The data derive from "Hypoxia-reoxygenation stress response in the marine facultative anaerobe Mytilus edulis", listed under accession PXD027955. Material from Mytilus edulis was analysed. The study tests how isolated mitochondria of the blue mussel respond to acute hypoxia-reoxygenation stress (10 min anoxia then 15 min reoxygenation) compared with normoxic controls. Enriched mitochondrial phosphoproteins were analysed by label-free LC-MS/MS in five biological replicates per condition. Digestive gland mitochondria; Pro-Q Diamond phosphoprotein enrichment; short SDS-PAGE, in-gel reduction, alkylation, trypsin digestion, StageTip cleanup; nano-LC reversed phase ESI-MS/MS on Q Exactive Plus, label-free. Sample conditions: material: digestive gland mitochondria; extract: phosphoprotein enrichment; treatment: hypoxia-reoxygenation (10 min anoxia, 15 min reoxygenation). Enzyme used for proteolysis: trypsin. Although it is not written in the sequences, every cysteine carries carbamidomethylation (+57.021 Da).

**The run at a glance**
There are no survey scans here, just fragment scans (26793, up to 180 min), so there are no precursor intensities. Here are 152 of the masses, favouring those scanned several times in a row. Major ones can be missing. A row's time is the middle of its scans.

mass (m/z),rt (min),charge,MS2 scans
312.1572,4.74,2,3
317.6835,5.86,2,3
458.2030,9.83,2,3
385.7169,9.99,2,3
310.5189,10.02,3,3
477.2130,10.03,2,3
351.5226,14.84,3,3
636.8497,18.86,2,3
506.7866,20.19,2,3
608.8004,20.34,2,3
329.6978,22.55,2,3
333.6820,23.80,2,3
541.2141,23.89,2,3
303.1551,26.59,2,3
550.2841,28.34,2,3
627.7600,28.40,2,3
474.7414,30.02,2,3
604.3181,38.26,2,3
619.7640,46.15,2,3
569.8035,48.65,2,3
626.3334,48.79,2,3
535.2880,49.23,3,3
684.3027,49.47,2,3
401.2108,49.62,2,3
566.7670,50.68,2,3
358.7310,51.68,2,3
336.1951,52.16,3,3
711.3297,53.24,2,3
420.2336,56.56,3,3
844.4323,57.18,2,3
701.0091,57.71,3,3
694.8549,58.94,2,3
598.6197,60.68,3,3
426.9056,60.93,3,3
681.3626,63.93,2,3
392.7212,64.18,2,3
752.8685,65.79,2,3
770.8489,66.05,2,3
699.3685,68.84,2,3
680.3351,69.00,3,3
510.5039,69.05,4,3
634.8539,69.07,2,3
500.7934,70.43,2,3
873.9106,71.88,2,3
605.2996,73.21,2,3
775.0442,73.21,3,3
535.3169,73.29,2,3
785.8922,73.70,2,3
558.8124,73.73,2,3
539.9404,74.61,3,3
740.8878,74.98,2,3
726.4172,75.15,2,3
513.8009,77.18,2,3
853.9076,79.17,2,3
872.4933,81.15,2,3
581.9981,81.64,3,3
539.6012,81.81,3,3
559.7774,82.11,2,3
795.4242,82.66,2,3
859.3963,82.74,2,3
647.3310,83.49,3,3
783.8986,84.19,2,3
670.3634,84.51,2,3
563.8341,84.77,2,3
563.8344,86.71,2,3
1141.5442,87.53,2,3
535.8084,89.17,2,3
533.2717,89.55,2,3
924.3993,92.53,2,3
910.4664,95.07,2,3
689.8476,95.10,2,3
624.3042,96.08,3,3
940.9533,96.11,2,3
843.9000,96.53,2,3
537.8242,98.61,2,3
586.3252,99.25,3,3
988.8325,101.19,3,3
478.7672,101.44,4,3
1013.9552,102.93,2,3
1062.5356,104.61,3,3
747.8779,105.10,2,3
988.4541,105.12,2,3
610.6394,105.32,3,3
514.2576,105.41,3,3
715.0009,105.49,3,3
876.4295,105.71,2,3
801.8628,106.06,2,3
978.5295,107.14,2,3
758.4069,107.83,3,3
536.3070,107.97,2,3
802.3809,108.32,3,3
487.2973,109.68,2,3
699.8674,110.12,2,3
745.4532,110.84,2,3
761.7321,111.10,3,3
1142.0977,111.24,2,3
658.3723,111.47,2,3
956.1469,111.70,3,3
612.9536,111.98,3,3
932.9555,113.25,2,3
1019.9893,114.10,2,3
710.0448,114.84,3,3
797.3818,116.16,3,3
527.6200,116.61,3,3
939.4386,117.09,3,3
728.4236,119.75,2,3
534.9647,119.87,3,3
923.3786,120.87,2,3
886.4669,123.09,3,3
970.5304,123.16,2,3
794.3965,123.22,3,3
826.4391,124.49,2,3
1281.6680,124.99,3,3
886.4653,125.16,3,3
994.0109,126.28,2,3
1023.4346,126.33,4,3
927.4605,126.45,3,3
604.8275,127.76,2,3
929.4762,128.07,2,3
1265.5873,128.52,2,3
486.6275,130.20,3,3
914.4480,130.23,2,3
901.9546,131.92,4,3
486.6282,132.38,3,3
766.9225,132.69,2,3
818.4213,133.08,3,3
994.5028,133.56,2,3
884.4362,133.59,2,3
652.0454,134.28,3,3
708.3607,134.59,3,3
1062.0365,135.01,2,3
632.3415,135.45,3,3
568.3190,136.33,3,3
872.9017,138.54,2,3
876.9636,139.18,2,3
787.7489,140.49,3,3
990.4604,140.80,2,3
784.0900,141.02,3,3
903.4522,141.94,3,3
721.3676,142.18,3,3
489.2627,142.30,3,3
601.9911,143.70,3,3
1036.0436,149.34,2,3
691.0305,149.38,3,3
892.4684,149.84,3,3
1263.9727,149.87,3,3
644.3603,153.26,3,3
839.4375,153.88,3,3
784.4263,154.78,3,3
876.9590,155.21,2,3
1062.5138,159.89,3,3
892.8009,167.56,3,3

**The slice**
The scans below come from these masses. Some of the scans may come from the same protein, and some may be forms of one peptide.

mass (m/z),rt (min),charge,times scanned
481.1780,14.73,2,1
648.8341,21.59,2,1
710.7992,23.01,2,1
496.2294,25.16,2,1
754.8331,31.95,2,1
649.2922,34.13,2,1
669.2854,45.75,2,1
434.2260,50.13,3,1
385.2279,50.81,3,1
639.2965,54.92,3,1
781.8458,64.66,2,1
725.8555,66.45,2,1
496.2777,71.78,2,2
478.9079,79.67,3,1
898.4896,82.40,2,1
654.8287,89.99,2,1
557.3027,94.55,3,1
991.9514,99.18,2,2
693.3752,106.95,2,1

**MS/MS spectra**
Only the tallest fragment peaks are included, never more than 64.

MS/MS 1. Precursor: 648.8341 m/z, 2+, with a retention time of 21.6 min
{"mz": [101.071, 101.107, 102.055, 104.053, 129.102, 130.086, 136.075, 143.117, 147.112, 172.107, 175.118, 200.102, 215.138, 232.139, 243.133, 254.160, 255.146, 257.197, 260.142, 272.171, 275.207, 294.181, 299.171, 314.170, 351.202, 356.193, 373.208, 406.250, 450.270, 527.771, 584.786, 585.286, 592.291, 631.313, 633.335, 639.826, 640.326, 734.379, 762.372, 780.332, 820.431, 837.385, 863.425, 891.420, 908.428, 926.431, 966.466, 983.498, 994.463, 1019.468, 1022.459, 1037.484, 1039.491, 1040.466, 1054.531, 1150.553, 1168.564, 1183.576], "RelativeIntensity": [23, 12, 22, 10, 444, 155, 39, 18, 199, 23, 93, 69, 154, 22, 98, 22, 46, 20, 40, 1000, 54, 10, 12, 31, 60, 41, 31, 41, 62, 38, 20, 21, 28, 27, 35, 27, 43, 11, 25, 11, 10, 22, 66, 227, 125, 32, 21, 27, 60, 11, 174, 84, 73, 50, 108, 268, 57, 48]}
Labelled peaks: y1+ at 147.112, y2+ at 275.207, y3+ at 406.250, y6+ at 820.431, y7+ at 983.498, y8+ at 1054.531, y8++ at 527.771, y9+ at 1183.576, y9++ at 592.291, b2+ at 243.133, b3+ at 314.170, b5+ at 633.335, b6+ at 762.372, b7+ at 891.420, b8+ at 1022.459, b9+ at 1150.553, y1-H2O+ at 129.102, y1-NH3+ at 130.086, y2-H2O+ at 257.197, y7-NH3+ at 966.466, a2+ at 215.138, a6+ at 734.379, a7+ at 863.425, a8+ at 994.463, parent-H2O++ at 639.826, parent-NH3++ at 640.326, internal-MK at 260.142, immonium K at 101.107, immonium E at 102.055, immonium M at 104.053, immonium Y at 136.075
Possible identities:
- LEAYREEMKK [99%]
Protein: TFAM (MEDL_12468, A0A8S3QLQ9)

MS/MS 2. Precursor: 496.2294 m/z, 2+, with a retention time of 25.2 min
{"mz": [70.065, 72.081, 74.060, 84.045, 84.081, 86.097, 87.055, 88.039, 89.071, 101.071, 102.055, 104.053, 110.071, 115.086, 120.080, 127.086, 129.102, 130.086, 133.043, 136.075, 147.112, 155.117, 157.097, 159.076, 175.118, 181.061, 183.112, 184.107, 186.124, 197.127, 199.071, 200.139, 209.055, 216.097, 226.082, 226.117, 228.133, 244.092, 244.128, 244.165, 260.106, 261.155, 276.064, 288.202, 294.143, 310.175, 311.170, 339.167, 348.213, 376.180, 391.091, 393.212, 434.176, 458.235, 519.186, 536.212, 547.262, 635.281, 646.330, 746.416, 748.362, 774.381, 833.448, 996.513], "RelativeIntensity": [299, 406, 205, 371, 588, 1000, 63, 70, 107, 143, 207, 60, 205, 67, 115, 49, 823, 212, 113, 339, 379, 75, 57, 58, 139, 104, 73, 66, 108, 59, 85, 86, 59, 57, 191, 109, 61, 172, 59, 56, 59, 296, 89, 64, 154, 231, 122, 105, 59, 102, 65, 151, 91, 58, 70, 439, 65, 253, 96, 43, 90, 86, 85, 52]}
Labelled peaks: y1+ at 147.112, y2+ at 261.155, y3+ at 376.180, y4+ at 536.212, y5+ at 635.281, y6+ at 748.362, b2+ at 244.092, y1-H2O+ at 129.102, y1-NH3+ at 130.086, y2-NH3+ at 244.128, y4-NH3+ at 519.186, b2-H2O+ at 226.082, b3-H2O+ at 339.167, a1+ at 102.055, a2+ at 216.097, immonium V at 72.081, immonium E-H2O at 84.045, immonium K-NH3 at 84.081, immonium L/I at 86.097, immonium N at 87.055, immonium D at 88.039, immonium C(cam) at 133.043
Possible identities:
- ENLVCDNK [99%]
Protein: SLC22A4_5 (MEDL_68731, A0A8S3VJY2)

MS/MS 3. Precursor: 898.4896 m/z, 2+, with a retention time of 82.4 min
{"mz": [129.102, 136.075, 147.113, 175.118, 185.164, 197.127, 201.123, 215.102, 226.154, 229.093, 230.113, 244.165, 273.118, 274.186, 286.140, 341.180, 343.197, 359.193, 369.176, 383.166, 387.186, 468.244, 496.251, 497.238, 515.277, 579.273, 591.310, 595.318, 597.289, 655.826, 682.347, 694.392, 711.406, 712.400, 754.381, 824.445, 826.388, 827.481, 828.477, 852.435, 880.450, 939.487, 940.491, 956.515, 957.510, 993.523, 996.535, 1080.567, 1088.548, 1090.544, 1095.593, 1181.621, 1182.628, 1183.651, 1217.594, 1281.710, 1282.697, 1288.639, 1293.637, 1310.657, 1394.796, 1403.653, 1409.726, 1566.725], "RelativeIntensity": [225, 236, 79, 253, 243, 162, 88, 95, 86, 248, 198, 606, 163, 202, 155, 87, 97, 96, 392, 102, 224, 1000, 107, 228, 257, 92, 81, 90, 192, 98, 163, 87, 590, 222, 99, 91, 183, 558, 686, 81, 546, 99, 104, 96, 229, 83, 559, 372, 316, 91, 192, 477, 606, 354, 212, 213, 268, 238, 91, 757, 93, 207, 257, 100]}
Labelled peaks: y1+ at 147.113, y2+ at 244.165, y3+ at 359.193, y5+ at 515.277, y7+ at 711.406, y10+ at 996.535, y11+ at 1095.593, y12+ at 1182.628, y13+ at 1281.710, y14+ at 1394.796, b3+ at 273.118, b12+ at 1181.621, y1-H2O+ at 129.102, y2-H2O+ at 226.154, y3-H2O+ at 341.180, b4-H2O+ at 383.166, b5-H2O+ at 496.251, b5-NH3+ at 497.238, b6-H2O+ at 595.318, b7-H2O+ at 682.347, internal-GVE at 286.140, internal-TQL at 343.197, internal-GVDP at 369.176, internal-PVGVD at 468.244
Possible identities:
- GNTQLVSVGVEPVGVDPK as its M+1 isotope [99%]
Protein: Choice-of-anchor I domain-containing protein (MEDL_38090, A0A8S3SZC2)

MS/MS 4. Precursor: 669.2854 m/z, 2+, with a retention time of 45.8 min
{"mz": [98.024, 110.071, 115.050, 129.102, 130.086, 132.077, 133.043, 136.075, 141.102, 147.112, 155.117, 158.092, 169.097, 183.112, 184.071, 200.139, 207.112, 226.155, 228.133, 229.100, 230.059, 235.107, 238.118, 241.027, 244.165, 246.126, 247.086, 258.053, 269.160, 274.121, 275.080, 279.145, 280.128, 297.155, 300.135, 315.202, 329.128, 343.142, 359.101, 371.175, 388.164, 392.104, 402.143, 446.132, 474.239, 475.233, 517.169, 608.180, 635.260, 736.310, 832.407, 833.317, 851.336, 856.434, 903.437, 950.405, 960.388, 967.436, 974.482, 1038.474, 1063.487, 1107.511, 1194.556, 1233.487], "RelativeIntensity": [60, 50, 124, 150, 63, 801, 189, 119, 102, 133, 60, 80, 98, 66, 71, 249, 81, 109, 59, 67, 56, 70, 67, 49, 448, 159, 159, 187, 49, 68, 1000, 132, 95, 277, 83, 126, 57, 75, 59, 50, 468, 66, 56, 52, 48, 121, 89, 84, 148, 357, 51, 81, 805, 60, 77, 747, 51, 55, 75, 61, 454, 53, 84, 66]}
Labelled peaks: y1+ at 147.112, y2+ at 244.165, y3+ at 315.202, y4+ at 475.233, y5+ at 635.260, y6+ at 736.310, y7+ at 851.336, y8+ at 950.405, y9+ at 1063.487, b2+ at 275.080, b3+ at 388.164, y1-H2O+ at 129.102, y1-NH3+ at 130.086, y2-H2O+ at 226.155, b2-NH3+ at 258.053, a2+ at 247.086, internal-AP-CO at 141.102, internal-AP at 169.097, internal-CL-CO at 246.126, internal-CL at 274.121, internal-CAP at 329.128, internal-CCA at 392.104, immonium C(cam) at 133.043
Possible identities:
- NCLVDTCCAPK [99%]
Protein: SLC30A1 (MEDL_69362, A0A8S3VLJ6)

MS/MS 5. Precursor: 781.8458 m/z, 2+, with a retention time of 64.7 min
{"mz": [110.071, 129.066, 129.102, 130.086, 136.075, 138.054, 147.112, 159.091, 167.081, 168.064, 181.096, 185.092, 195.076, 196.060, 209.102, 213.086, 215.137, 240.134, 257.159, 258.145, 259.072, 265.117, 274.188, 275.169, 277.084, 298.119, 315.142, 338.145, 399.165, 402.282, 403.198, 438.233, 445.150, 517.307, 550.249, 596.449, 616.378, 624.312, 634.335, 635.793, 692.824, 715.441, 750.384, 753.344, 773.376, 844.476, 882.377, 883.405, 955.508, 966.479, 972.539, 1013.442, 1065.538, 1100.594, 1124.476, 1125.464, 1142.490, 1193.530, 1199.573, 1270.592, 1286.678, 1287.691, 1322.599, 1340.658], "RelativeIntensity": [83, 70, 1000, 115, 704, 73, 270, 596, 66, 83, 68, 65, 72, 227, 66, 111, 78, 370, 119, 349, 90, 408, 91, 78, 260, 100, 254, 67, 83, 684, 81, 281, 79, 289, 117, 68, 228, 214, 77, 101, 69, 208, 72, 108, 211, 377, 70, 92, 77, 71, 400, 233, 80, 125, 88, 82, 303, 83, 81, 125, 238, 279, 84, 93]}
Labelled peaks: y1+ at 147.112, y2+ at 275.169, y3+ at 438.233, y4+ at 624.312, y5+ at 753.344, y7+ at 1013.442, y8+ at 1142.490, y9+ at 1270.592, y9++ at 635.793, b4+ at 550.249, b8+ at 1125.464, y1-H2O+ at 129.102, y1-NH3+ at 130.086, y2-H2O+ at 257.159, y2-NH3+ at 258.145, y8-H2O+ at 1124.476, b3-H2O+ at 403.198, a2+ at 265.117, immonium Y at 136.075, immonium W at 159.091
Possible identities:
- YEKEMEEWYQK [99%]
Protein: TFAM (MEDL_12468, A0A8S3QLQ9)

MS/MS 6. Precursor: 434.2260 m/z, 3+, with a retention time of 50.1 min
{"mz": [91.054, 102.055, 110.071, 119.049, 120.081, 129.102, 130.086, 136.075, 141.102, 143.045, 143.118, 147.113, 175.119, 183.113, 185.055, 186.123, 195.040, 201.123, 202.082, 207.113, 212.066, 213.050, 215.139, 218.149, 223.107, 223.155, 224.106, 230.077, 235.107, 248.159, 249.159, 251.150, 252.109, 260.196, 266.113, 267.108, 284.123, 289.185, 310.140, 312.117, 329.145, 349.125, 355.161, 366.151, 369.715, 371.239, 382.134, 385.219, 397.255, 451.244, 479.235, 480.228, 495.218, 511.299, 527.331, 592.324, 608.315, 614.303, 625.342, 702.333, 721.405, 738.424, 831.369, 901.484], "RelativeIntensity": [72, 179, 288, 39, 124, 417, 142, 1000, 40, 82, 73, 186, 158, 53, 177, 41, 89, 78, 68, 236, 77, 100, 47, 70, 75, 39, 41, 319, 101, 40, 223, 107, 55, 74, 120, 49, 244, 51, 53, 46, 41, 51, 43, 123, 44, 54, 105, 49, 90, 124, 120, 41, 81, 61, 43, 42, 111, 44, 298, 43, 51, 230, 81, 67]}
Labelled peaks: y1+ at 147.113, y2+ at 260.196, y3+ at 397.255, y4+ at 511.299, y5+ at 625.342, y6+ at 738.424, y6++ at 369.715, y7+ at 901.484, y7++ at 451.244, b2+ at 230.077, b3+ at 329.145, y1-H2O+ at 129.102, y1-NH3+ at 130.086, y5-NH3+ at 608.315, b2-H2O+ at 212.066, b2-NH3+ at 213.050, b3-NH3+ at 312.117, a2+ at 202.082, internal-AY-CO at 207.113, internal-HL-CO at 223.155, internal-AY at 235.107, internal-HL at 251.150, internal-NH at 252.109, internal-NNH at 366.151, internal-INNH at 479.235, immonium H at 110.071, immonium Y at 136.075
Possible identities:
- DNVAYINNHLK [99%]
Protein: Transmembrane 9 superfamily member (MEDL_4749, A0A8S3Q065)

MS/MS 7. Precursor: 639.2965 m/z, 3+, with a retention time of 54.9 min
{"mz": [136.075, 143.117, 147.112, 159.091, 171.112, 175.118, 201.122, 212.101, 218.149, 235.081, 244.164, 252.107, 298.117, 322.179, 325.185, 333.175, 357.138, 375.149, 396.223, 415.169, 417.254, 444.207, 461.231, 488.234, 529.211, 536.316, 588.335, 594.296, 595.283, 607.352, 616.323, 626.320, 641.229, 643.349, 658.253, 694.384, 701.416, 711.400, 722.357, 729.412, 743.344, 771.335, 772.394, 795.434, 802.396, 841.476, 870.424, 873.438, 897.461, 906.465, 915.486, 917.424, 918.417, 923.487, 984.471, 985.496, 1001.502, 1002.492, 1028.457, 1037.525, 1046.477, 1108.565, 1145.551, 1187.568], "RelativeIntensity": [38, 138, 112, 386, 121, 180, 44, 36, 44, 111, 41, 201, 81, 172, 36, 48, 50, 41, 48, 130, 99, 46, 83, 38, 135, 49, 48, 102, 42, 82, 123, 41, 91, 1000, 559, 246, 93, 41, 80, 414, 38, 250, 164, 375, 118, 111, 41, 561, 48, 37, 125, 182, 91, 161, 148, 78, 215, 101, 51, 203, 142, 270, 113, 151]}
Labelled peaks: y1+ at 147.112, y3+ at 333.175, y4+ at 461.231, y7+ at 802.396, y8+ at 917.424, y9+ at 1046.477, b2+ at 252.107, b3+ at 415.169, b4+ at 529.211, b5+ at 658.253, b6+ at 771.335, y4-NH3+ at 444.207, y9-H2O+ at 1028.457, b2-NH3+ at 235.081, b5-NH3+ at 641.229, a6+ at 743.344, immonium Y at 136.075
Possible identities:
- NHYNEIVEN(deam)NNLQADK [90%]
Protein: TFAM (MEDL_12468, A0A8S3QLQ9)

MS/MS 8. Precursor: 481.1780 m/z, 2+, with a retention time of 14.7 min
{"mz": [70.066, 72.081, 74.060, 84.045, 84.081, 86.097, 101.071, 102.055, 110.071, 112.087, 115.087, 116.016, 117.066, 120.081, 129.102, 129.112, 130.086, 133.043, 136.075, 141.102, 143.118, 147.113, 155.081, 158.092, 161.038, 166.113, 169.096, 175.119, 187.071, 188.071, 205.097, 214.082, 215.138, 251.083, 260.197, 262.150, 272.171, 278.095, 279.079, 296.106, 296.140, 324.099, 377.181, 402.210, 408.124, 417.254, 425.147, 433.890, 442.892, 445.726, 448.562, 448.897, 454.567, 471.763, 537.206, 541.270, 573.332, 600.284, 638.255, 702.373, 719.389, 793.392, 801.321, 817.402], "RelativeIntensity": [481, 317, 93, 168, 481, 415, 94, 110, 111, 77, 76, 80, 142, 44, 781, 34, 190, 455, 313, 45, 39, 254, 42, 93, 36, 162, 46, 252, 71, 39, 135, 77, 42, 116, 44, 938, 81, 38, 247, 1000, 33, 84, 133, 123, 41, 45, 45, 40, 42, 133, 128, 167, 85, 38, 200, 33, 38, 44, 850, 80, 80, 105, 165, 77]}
Labelled peaks: y1+ at 175.119, y2+ at 262.150, y3+ at 377.181, y4+ at 537.206, y5+ at 638.255, y6+ at 801.321, b2+ at 324.099, b3+ at 425.147, y1-NH3+ at 158.092, a1+ at 133.043, a2+ at 296.106, immonium T at 74.060, immonium R-NH3 at 112.087, immonium R at 129.112, immonium Y at 136.075
Possible identities:
- CYTCDSR [99%]
Protein: Protein quiver (MEDL_61904, A0A8S3UVL6)

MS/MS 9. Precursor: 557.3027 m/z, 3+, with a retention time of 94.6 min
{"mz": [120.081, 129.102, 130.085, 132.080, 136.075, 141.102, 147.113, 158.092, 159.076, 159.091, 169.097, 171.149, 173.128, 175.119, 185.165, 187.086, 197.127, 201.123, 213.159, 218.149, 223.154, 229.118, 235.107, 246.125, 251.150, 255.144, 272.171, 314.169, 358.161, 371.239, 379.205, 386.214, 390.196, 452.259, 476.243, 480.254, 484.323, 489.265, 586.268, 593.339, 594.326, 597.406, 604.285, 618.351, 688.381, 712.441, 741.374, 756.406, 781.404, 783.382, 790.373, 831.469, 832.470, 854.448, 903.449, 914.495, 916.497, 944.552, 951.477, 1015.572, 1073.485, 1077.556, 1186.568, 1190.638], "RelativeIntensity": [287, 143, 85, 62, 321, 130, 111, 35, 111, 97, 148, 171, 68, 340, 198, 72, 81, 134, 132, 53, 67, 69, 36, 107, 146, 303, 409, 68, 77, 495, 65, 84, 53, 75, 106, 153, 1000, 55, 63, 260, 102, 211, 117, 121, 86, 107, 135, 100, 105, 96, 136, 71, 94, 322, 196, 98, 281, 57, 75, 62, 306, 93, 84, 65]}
Labelled peaks: y1+ at 175.119, y2+ at 272.171, y3+ at 371.239, y4+ at 484.323, y5+ at 597.406, y8+ at 914.495, y9+ at 1077.556, y10+ at 1190.638, b2+ at 159.076, b5+ at 480.254, b6+ at 593.339, b7+ at 756.406, b10+ at 1073.485, b11+ at 1186.568, y1-NH3+ at 158.092, y2-NH3+ at 255.144, a5+ at 452.259, internal-LV-CO at 185.165, internal-VP at 197.127, internal-DL-CO at 201.123, internal-LV at 213.159, internal-LH-CO at 223.154, internal-DL at 229.118, internal-LH at 251.150, internal-GALH at 379.205, immonium Y at 136.075
Possible identities:
- TGALHLYSDDLLVPR [99%]
Protein: Choice-of-anchor I domain-containing protein (MEDL_38090, A0A8S3SZC2)

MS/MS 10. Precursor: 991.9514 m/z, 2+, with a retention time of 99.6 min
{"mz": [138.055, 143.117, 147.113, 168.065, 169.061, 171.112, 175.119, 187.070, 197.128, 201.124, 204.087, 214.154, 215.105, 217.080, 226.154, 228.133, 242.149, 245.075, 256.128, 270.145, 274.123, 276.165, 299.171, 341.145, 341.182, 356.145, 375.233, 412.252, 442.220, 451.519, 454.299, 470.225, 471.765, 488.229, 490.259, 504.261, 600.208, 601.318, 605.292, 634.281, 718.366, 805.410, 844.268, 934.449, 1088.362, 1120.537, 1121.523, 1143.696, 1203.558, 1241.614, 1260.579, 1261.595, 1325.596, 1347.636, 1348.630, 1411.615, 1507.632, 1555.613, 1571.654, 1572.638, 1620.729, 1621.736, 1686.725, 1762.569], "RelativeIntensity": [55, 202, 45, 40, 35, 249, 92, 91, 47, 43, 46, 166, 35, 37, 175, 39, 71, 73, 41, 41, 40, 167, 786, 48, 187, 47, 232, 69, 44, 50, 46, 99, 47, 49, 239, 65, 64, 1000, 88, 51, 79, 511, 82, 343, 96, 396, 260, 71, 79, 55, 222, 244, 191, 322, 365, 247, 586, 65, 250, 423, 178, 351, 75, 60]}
Labelled peaks: y1+ at 175.119, y2+ at 276.165, y3+ at 375.233, y4+ at 490.259, y5+ at 605.292, y6+ at 718.366, y7+ at 805.410, y8+ at 934.449, y9+ at 1120.537, y10++ at 634.281, y12+ at 1411.615, y13+ at 1571.654, b2+ at 171.112, b3+ at 299.171, b4+ at 412.252, y10-CH4SO+ at 1203.558, y11-CH4SO+ at 1260.579, y14-CH4SO+ at 1620.729, a2+ at 143.117
Possible identities:
- AVQICSGM(ox)WESLDDVTR [99%]
Protein: TFAM (MEDL_12468, A0A8S3QLQ9)

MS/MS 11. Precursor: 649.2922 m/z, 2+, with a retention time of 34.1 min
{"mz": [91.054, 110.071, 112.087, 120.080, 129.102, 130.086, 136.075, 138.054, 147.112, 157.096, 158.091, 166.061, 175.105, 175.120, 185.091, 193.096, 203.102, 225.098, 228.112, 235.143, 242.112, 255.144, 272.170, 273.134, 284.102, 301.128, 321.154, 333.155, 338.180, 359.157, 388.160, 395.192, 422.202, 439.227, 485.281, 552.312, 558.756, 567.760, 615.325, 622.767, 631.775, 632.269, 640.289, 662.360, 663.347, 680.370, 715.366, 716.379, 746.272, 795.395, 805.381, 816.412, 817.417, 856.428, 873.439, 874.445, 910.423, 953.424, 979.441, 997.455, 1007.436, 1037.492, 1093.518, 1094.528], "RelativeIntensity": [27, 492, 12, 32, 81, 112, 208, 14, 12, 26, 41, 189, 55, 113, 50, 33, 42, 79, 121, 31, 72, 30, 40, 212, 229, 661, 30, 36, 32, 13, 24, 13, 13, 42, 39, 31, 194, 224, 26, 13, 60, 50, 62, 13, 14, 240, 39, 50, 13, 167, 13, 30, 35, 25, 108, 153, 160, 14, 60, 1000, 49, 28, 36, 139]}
Labelled peaks: y1+ at 175.120, y2+ at 338.180, y3+ at 439.227, y4+ at 552.312, y5+ at 680.370, y6+ at 795.395, y7+ at 910.423, y8+ at 997.455, y9++ at 567.760, b2+ at 301.128, b3+ at 388.160, b6+ at 746.272, y1-NH3+ at 158.091, y2-NH3+ at 321.154, y3-NH3+ at 422.202, y5-H2O+ at 662.360, y5-NH3+ at 663.347, y8-H2O+ at 979.441, y9-H2O++ at 558.756, a2+ at 273.134, parent-H2O++ at 640.289, internal-HS at 225.098, immonium H at 110.071, immonium R-NH3 at 112.087, immonium Y at 136.075
Possible identities:
- YHSDDQLTYR [99%]
Protein: Transmembrane 9 superfamily member (MEDL_4749, A0A8S3Q065)
Another precursor seems to contribute: TTGYGTTEVNPR (2+), giving b2+ at 203.102, y2+ at 272.170, y4+ at 485.281, y6+ at 715.366, y7+ at 816.412, y8+ at 873.439, y10+ at 1093.518

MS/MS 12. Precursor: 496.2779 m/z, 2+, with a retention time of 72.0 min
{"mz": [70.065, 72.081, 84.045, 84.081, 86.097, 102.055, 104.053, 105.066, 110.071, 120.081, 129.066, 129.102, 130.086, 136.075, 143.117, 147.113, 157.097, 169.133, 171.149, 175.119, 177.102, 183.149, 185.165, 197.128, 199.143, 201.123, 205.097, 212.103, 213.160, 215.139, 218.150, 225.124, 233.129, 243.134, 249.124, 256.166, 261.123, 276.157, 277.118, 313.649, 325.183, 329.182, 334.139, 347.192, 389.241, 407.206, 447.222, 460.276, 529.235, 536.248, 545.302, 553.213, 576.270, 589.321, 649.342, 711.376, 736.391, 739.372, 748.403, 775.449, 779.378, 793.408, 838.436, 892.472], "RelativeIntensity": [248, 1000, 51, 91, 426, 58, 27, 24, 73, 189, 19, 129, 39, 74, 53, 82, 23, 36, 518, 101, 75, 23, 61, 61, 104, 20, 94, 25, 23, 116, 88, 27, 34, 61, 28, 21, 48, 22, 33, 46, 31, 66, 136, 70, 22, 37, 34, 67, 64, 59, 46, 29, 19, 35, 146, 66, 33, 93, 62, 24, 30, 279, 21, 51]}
Labelled peaks: y1+ at 147.113, y2+ at 218.150, y3+ at 347.192, y4+ at 460.276, y5+ at 589.321, y6+ at 736.391, y7+ at 793.408, y8+ at 892.472, b2+ at 199.143, b3+ at 256.166, y1-H2O+ at 129.102, y1-NH3+ at 130.086, y2-NH3+ at 201.123, y3-H2O+ at 329.182, a2+ at 171.149, internal-VG at 157.097, internal-GF-CO at 177.102, internal-GF at 205.097, internal-EI-CO at 215.139, internal-EI-H2O at 225.124, internal-EI at 243.134, internal-FE-CO at 249.124, internal-FE at 277.118, internal-GFE at 334.139, internal-GFEI at 447.222, immonium V at 72.081, immonium E-H2O at 84.045, immonium K-NH3 at 84.081, immonium L/I at 86.097, immonium E at 102.055, immonium F at 120.081
Possible identities:
- VVGFEIEAK [99%]
Protein: Transmembrane 9 superfamily member (MEDL_4749, A0A8S3Q065)

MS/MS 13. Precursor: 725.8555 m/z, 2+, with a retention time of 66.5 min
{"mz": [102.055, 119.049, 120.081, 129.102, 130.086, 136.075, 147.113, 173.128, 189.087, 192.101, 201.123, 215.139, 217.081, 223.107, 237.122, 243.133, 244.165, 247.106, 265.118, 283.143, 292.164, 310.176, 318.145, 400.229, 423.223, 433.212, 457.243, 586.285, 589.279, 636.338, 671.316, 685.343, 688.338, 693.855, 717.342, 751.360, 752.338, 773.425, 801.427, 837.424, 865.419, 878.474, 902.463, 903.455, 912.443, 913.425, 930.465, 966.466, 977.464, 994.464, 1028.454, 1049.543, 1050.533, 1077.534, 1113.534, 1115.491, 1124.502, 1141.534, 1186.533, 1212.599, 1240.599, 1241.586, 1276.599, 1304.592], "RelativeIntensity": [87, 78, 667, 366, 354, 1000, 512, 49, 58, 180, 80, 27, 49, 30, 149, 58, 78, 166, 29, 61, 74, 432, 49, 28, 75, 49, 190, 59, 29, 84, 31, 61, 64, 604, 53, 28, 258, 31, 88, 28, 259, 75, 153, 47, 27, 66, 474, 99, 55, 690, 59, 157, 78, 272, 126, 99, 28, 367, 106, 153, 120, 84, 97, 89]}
Labelled peaks: y1+ at 147.113, y2+ at 310.176, y3+ at 457.243, y4+ at 586.285, b5+ at 589.279, b6+ at 752.338, b7+ at 865.419, b7++ at 433.212, b8+ at 994.464, b9+ at 1141.534, b10+ at 1304.592, y1-H2O+ at 129.102, y1-NH3+ at 130.086, y2-H2O+ at 292.164, y10-H2O+ at 1276.599, b6-CH4SO+ at 688.338, b7-CH4SO+ at 801.427, b8-CH4SO+ at 930.465, b9-CH4SO+ at 1077.534, b9-NH3+ at 1124.502, b10-CH4SO+ at 1240.599, a7+ at 837.424, a8+ at 966.466, a9+ at 1113.534, parent-CH4SO++ at 693.855, parent-NH3++ at 717.342, internal-TS at 189.087, internal-LE-CO at 215.139, internal-LE at 243.133, immonium E at 102.055, immonium F at 120.081, immonium Y at 136.075
Possible identities:
- RPM(ox)TSYLEFYK [99%]
Protein: TFAM (MEDL_12468, A0A8S3QLQ9)

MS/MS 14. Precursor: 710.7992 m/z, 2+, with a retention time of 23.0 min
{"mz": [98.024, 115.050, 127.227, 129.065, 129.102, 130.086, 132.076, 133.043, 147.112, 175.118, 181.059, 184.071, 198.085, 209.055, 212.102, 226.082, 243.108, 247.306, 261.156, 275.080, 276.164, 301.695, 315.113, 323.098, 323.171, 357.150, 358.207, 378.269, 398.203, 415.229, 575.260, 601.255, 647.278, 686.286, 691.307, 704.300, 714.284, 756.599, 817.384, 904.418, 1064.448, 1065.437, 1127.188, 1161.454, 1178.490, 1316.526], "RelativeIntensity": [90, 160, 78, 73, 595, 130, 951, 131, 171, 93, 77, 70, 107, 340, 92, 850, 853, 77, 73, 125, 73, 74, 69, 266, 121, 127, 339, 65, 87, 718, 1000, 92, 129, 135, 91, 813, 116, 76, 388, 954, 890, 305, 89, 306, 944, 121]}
Labelled peaks: y1+ at 147.112, y2+ at 261.156, y3+ at 358.207, y4+ at 415.229, y5+ at 575.260, y6+ at 704.300, y7+ at 817.384, y8+ at 904.418, y9+ at 1064.448, y10+ at 1178.490, b2+ at 243.108, b3+ at 357.150, y1-H2O+ at 129.102, y1-NH3+ at 130.086, y4-NH3+ at 398.203, y6-H2O+ at 686.286, y10-NH3+ at 1161.454, b2-NH3+ at 226.082, internal-PN at 212.102, internal-NC at 275.080, internal-CGP at 315.113, immonium C(cam) at 133.043
Possible identities:
- NQNCSLECGPNK [99%]
Protein: SLC30A1 (MEDL_69362, A0A8S3VLJ6)

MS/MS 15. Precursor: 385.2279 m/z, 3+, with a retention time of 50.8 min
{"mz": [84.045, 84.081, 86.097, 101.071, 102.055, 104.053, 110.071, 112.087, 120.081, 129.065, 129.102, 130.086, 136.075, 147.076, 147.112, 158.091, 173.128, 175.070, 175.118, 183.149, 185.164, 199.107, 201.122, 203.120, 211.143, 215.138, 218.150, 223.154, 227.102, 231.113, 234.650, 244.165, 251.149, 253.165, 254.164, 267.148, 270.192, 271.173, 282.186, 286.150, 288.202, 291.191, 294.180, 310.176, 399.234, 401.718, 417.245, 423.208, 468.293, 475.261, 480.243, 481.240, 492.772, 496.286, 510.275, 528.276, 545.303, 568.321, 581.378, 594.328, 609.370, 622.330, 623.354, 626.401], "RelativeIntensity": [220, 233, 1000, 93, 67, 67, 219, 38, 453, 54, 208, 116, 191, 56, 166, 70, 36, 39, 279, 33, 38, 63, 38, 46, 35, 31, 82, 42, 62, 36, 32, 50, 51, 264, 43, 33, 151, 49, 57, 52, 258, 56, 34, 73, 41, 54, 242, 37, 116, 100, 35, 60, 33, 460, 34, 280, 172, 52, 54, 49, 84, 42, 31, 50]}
Labelled peaks: y1+ at 175.118, y2+ at 288.202, y3+ at 417.245, y4+ at 545.303, b2+ at 270.192, b4+ at 496.286, b5+ at 609.370, y1-NH3+ at 158.091, y2-NH3+ at 271.173, y3-H2O+ at 399.234, y4-NH3+ at 528.276, b2-NH3+ at 253.165, a4+ at 468.293, a5+ at 581.378, internal-PE-CO at 199.107, internal-PE at 227.102, immonium E-H2O at 84.045, immonium L/I at 86.097, immonium Q at 101.071, immonium E at 102.055, immonium R-NH3 at 112.087
Possible identities:
- LRPELQELR [99%]
Protein: Outer dynein arm-docking complex subunit 4 (MEDL_26911, A0A8S3RVX5)

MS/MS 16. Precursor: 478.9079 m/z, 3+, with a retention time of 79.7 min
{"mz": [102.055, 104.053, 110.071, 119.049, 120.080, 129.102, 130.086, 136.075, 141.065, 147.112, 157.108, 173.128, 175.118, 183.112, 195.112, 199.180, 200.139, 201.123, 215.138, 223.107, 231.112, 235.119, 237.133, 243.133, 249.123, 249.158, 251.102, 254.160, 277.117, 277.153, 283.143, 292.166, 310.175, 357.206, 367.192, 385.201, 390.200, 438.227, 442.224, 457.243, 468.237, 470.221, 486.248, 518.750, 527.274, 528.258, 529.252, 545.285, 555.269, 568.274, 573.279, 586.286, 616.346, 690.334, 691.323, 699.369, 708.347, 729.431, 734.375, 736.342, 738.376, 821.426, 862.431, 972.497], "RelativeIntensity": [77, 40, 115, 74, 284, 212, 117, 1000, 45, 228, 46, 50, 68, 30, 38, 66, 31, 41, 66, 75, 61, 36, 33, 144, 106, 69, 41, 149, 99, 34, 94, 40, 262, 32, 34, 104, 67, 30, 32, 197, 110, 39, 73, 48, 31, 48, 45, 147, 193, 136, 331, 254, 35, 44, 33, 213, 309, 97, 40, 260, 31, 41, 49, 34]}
Compared with scan 13, this peptide measures about 15.99 Da lighter. Shared peaks include scan 13's y1+, y2+, y3+ and y4+. Moved by the same mass: that scan's b5+ to 573.279, b6+ to 736.342.
Labelled peaks: y1+ at 147.112, y2+ at 310.175, y3+ at 457.243, y4+ at 586.286, y5+ at 699.369, y6+ at 862.431, b2+ at 254.160, b3+ at 385.201, b4+ at 486.248, b5+ at 573.279, b6+ at 736.342, y1-H2O+ at 129.102, y1-NH3+ at 130.086, y2-H2O+ at 292.166, y4-H2O+ at 568.274, b2-NH3+ at 237.133, b3-H2O+ at 367.192, b4-H2O+ at 468.237, b5-H2O+ at 555.269, a3+ at 357.206, a5+ at 545.285, a6+ at 708.347, internal-LE-CO at 215.138, internal-SY-CO at 223.107, internal-LE at 243.133, internal-EF-CO at 249.123, internal-YL-CO at 249.158, internal-SY at 251.102, internal-EF at 277.117, internal-YL at 277.153, internal-LEF at 390.200, immonium E at 102.055, immonium M at 104.053, immonium F at 120.080, immonium Y at 136.075
Possible identities:
- RPMTSYLEFYK [99%]
Protein: TFAM (MEDL_12468, A0A8S3QLQ9)

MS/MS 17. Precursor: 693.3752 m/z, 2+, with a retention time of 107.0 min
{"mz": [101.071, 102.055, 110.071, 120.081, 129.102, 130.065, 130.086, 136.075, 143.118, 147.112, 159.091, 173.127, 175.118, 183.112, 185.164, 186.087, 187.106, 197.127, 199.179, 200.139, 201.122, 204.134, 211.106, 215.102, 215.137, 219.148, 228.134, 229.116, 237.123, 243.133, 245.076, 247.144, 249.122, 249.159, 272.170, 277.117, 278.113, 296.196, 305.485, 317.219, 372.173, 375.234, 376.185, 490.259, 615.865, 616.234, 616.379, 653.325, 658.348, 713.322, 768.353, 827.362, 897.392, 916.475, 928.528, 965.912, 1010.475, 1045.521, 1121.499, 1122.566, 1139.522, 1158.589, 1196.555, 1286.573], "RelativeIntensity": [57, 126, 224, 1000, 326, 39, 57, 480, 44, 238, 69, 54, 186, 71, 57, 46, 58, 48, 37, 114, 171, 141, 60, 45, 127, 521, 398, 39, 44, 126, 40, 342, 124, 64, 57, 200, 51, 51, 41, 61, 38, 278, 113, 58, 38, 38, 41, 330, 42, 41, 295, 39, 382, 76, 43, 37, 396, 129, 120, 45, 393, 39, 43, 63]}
Labelled peaks: y1+ at 147.112, y2+ at 204.134, y3+ at 317.219, y5+ at 616.379, y8+ at 916.475, y9+ at 1045.521, b2+ at 228.134, y1-H2O+ at 129.102, y1-NH3+ at 130.086, y2-NH3+ at 187.106, b2-NH3+ at 211.106, a2+ at 200.139, immonium Q at 101.071, immonium E at 102.055, immonium W at 159.091
Possible identities:
- INIEDGQWIIGK [99%]
Protein: a variant or close relative of COR domain-containing protein (MEDL_57410, A0A8S3UST5)
Another precursor seems to contribute: VFELEDYDSLR (2+), giving y1+ at 175.118, b2+ at 247.144, y3+ at 375.234, b3+ at 376.185, y4+ at 490.259, y5+ at 653.325, y6+ at 768.353, y7+ at 897.392, y8+ at 1010.475, y9+ at 1139.522

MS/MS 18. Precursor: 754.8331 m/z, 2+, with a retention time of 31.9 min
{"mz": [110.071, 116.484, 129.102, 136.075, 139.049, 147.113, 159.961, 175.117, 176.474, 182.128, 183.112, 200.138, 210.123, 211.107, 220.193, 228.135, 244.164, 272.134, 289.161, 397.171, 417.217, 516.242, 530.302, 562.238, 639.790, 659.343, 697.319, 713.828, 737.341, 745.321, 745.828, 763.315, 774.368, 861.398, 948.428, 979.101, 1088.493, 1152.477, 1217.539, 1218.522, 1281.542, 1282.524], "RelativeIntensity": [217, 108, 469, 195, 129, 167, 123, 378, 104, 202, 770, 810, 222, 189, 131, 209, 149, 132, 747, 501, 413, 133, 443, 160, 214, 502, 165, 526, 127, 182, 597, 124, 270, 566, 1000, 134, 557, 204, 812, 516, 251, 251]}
Labelled peaks: y1+ at 175.117, y2+ at 289.161, y3+ at 417.217, y4+ at 530.302, y5+ at 659.343, y6+ at 774.368, y7+ at 861.398, y8+ at 948.428, y10+ at 1152.477, y11+ at 1281.542, b2+ at 228.135, y2-NH3+ at 272.134, y10-CH4SO+ at 1088.493, b2-H2O+ at 210.123, b2-NH3+ at 211.107, b4-NH3+ at 397.171, a2+ at 200.138, parent-H2O++ at 745.828
Possible identities:
- QVEGM(ox)SSDELQNR [99%]
Protein: Outer dynein arm-docking complex subunit 4 (MEDL_26911, A0A8S3RVX5)

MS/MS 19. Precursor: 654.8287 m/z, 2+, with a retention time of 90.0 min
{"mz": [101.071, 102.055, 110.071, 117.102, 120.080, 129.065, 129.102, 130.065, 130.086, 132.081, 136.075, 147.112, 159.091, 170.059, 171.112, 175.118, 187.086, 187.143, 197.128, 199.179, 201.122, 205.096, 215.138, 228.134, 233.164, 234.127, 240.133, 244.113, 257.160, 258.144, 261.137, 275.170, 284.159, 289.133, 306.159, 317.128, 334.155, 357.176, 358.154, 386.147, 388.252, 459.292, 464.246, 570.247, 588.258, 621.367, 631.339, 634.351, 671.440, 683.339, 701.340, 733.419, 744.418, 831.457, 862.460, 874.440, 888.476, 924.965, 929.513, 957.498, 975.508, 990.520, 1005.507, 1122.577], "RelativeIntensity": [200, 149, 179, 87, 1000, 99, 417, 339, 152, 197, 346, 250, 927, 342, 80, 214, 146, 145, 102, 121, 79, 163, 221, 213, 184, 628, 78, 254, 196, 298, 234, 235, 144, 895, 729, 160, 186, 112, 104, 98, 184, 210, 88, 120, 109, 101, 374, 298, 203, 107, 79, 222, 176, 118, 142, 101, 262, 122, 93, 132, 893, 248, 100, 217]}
Labelled peaks: y1+ at 147.112, y2+ at 275.170, y3+ at 388.252, y4+ at 459.292, y6+ at 631.339, y7+ at 744.418, y8+ at 831.457, y9+ at 888.476, y10+ at 975.508, y11+ at 1122.577, b2+ at 334.155, y1-H2O+ at 129.102, y1-NH3+ at 130.086, y2-H2O+ at 257.160, y2-NH3+ at 258.144, y10-H2O+ at 957.498, a2+ at 306.159, internal-IG at 171.112, internal-SI at 201.122, internal-IGDA at 357.176, immonium Q at 101.071, immonium F at 120.080, immonium W at 159.091
Possible identities:
- WFSGSIGDAIQK [90%]
Protein: UBX domain-containing protein (MEDL_2534, A0A8S3PSL5)

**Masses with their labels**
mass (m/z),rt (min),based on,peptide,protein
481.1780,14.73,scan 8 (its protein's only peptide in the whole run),CYTCDSR,Protein quiver (A0A8S3UVL6) (rests on one peptide)
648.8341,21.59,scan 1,LEAYREEMKK,TFAM (A0A8S3QLQ9)
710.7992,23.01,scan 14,NQNCSLECGPNK,SLC30A1 (A0A8S3VLJ6)
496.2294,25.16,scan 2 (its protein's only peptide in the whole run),ENLVCDNK,SLC22A4_5 (A0A8S3VJY2) (rests on one peptide)
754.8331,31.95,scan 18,QVEGM(ox)SSDELQNR,Outer dynein arm-docking complex subunit 4 (A0A8S3RVX5)
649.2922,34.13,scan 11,YHSDDQLTYR,Transmembrane 9 superfamily member (A0A8S3Q065)
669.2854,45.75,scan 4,NCLVDTCCAPK,SLC30A1 (A0A8S3VLJ6)
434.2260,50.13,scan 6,DNVAYINNHLK,Transmembrane 9 superfamily member (A0A8S3Q065)
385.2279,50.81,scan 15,LRPELQELR,Outer dynein arm-docking complex subunit 4 (A0A8S3RVX5)
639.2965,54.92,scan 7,NHYNEIVEN(deam)NNLQADK,TFAM (A0A8S3QLQ9)
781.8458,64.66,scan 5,YEKEMEEWYQK,TFAM (A0A8S3QLQ9)
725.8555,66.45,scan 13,RPM(ox)TSYLEFYK,TFAM (A0A8S3QLQ9)
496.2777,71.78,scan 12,VVGFEIEAK,Transmembrane 9 superfamily member (A0A8S3Q065)
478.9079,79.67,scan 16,RPMTSYLEFYK,TFAM (A0A8S3QLQ9)
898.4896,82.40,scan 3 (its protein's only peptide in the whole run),GNTQLVSVGVEPVGVDPK as its M+1 isotope,Choice-of-anchor I domain-containing protein (A0A8S3SZC2) (rests on one peptide)
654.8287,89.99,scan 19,WFSGSIGDAIQK,UBX domain-containing protein (A0A8S3PSL5)
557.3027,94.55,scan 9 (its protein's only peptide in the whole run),TGALHLYSDDLLVPR,Choice-of-anchor I domain-containing protein (A0A8S3SZC2) (rests on one peptide)
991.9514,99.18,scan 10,AVQICSGM(ox)WESLDDVTR,TFAM (A0A8S3QLQ9)
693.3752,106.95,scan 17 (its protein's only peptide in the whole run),INIEDGQWIIGK,a variant or close relative of COR domain-containing protein (A0A8S3UST5) (rests on one peptide)

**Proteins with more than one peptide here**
- Scans 1, 5, 7, 10, 13 and 16: 5 peptides of TFAM (MEDL_12468, A0A8S3QLQ9). These scans cover residues 56-82, 88-104, 115-124 and 236-246 of its 273 residues.
- Scans 3 and 9: 2 peptides of Choice-of-anchor I domain-containing protein (MEDL_38090, A0A8S3SZC2). These scans cover residues 662-679 and 1011-1025 of its 1648 residues.
- Scans 4 and 14: 2 peptides of SLC30A1 (MEDL_69362, A0A8S3VLJ6). These scans cover residues 360-382 of its 417 residues.
- Scans 6, 11 and 12: 3 peptides of Transmembrane 9 superfamily member (MEDL_4749, A0A8S3Q065). These scans cover residues 168-178 and 183-201 of its 202 residues.
- Scans 15 and 18: 2 peptides of Outer dynein arm-docking complex subunit 4 (MEDL_26911, A0A8S3RVX5). These scans cover residues 113-121 and 348-360 of its 798 residues.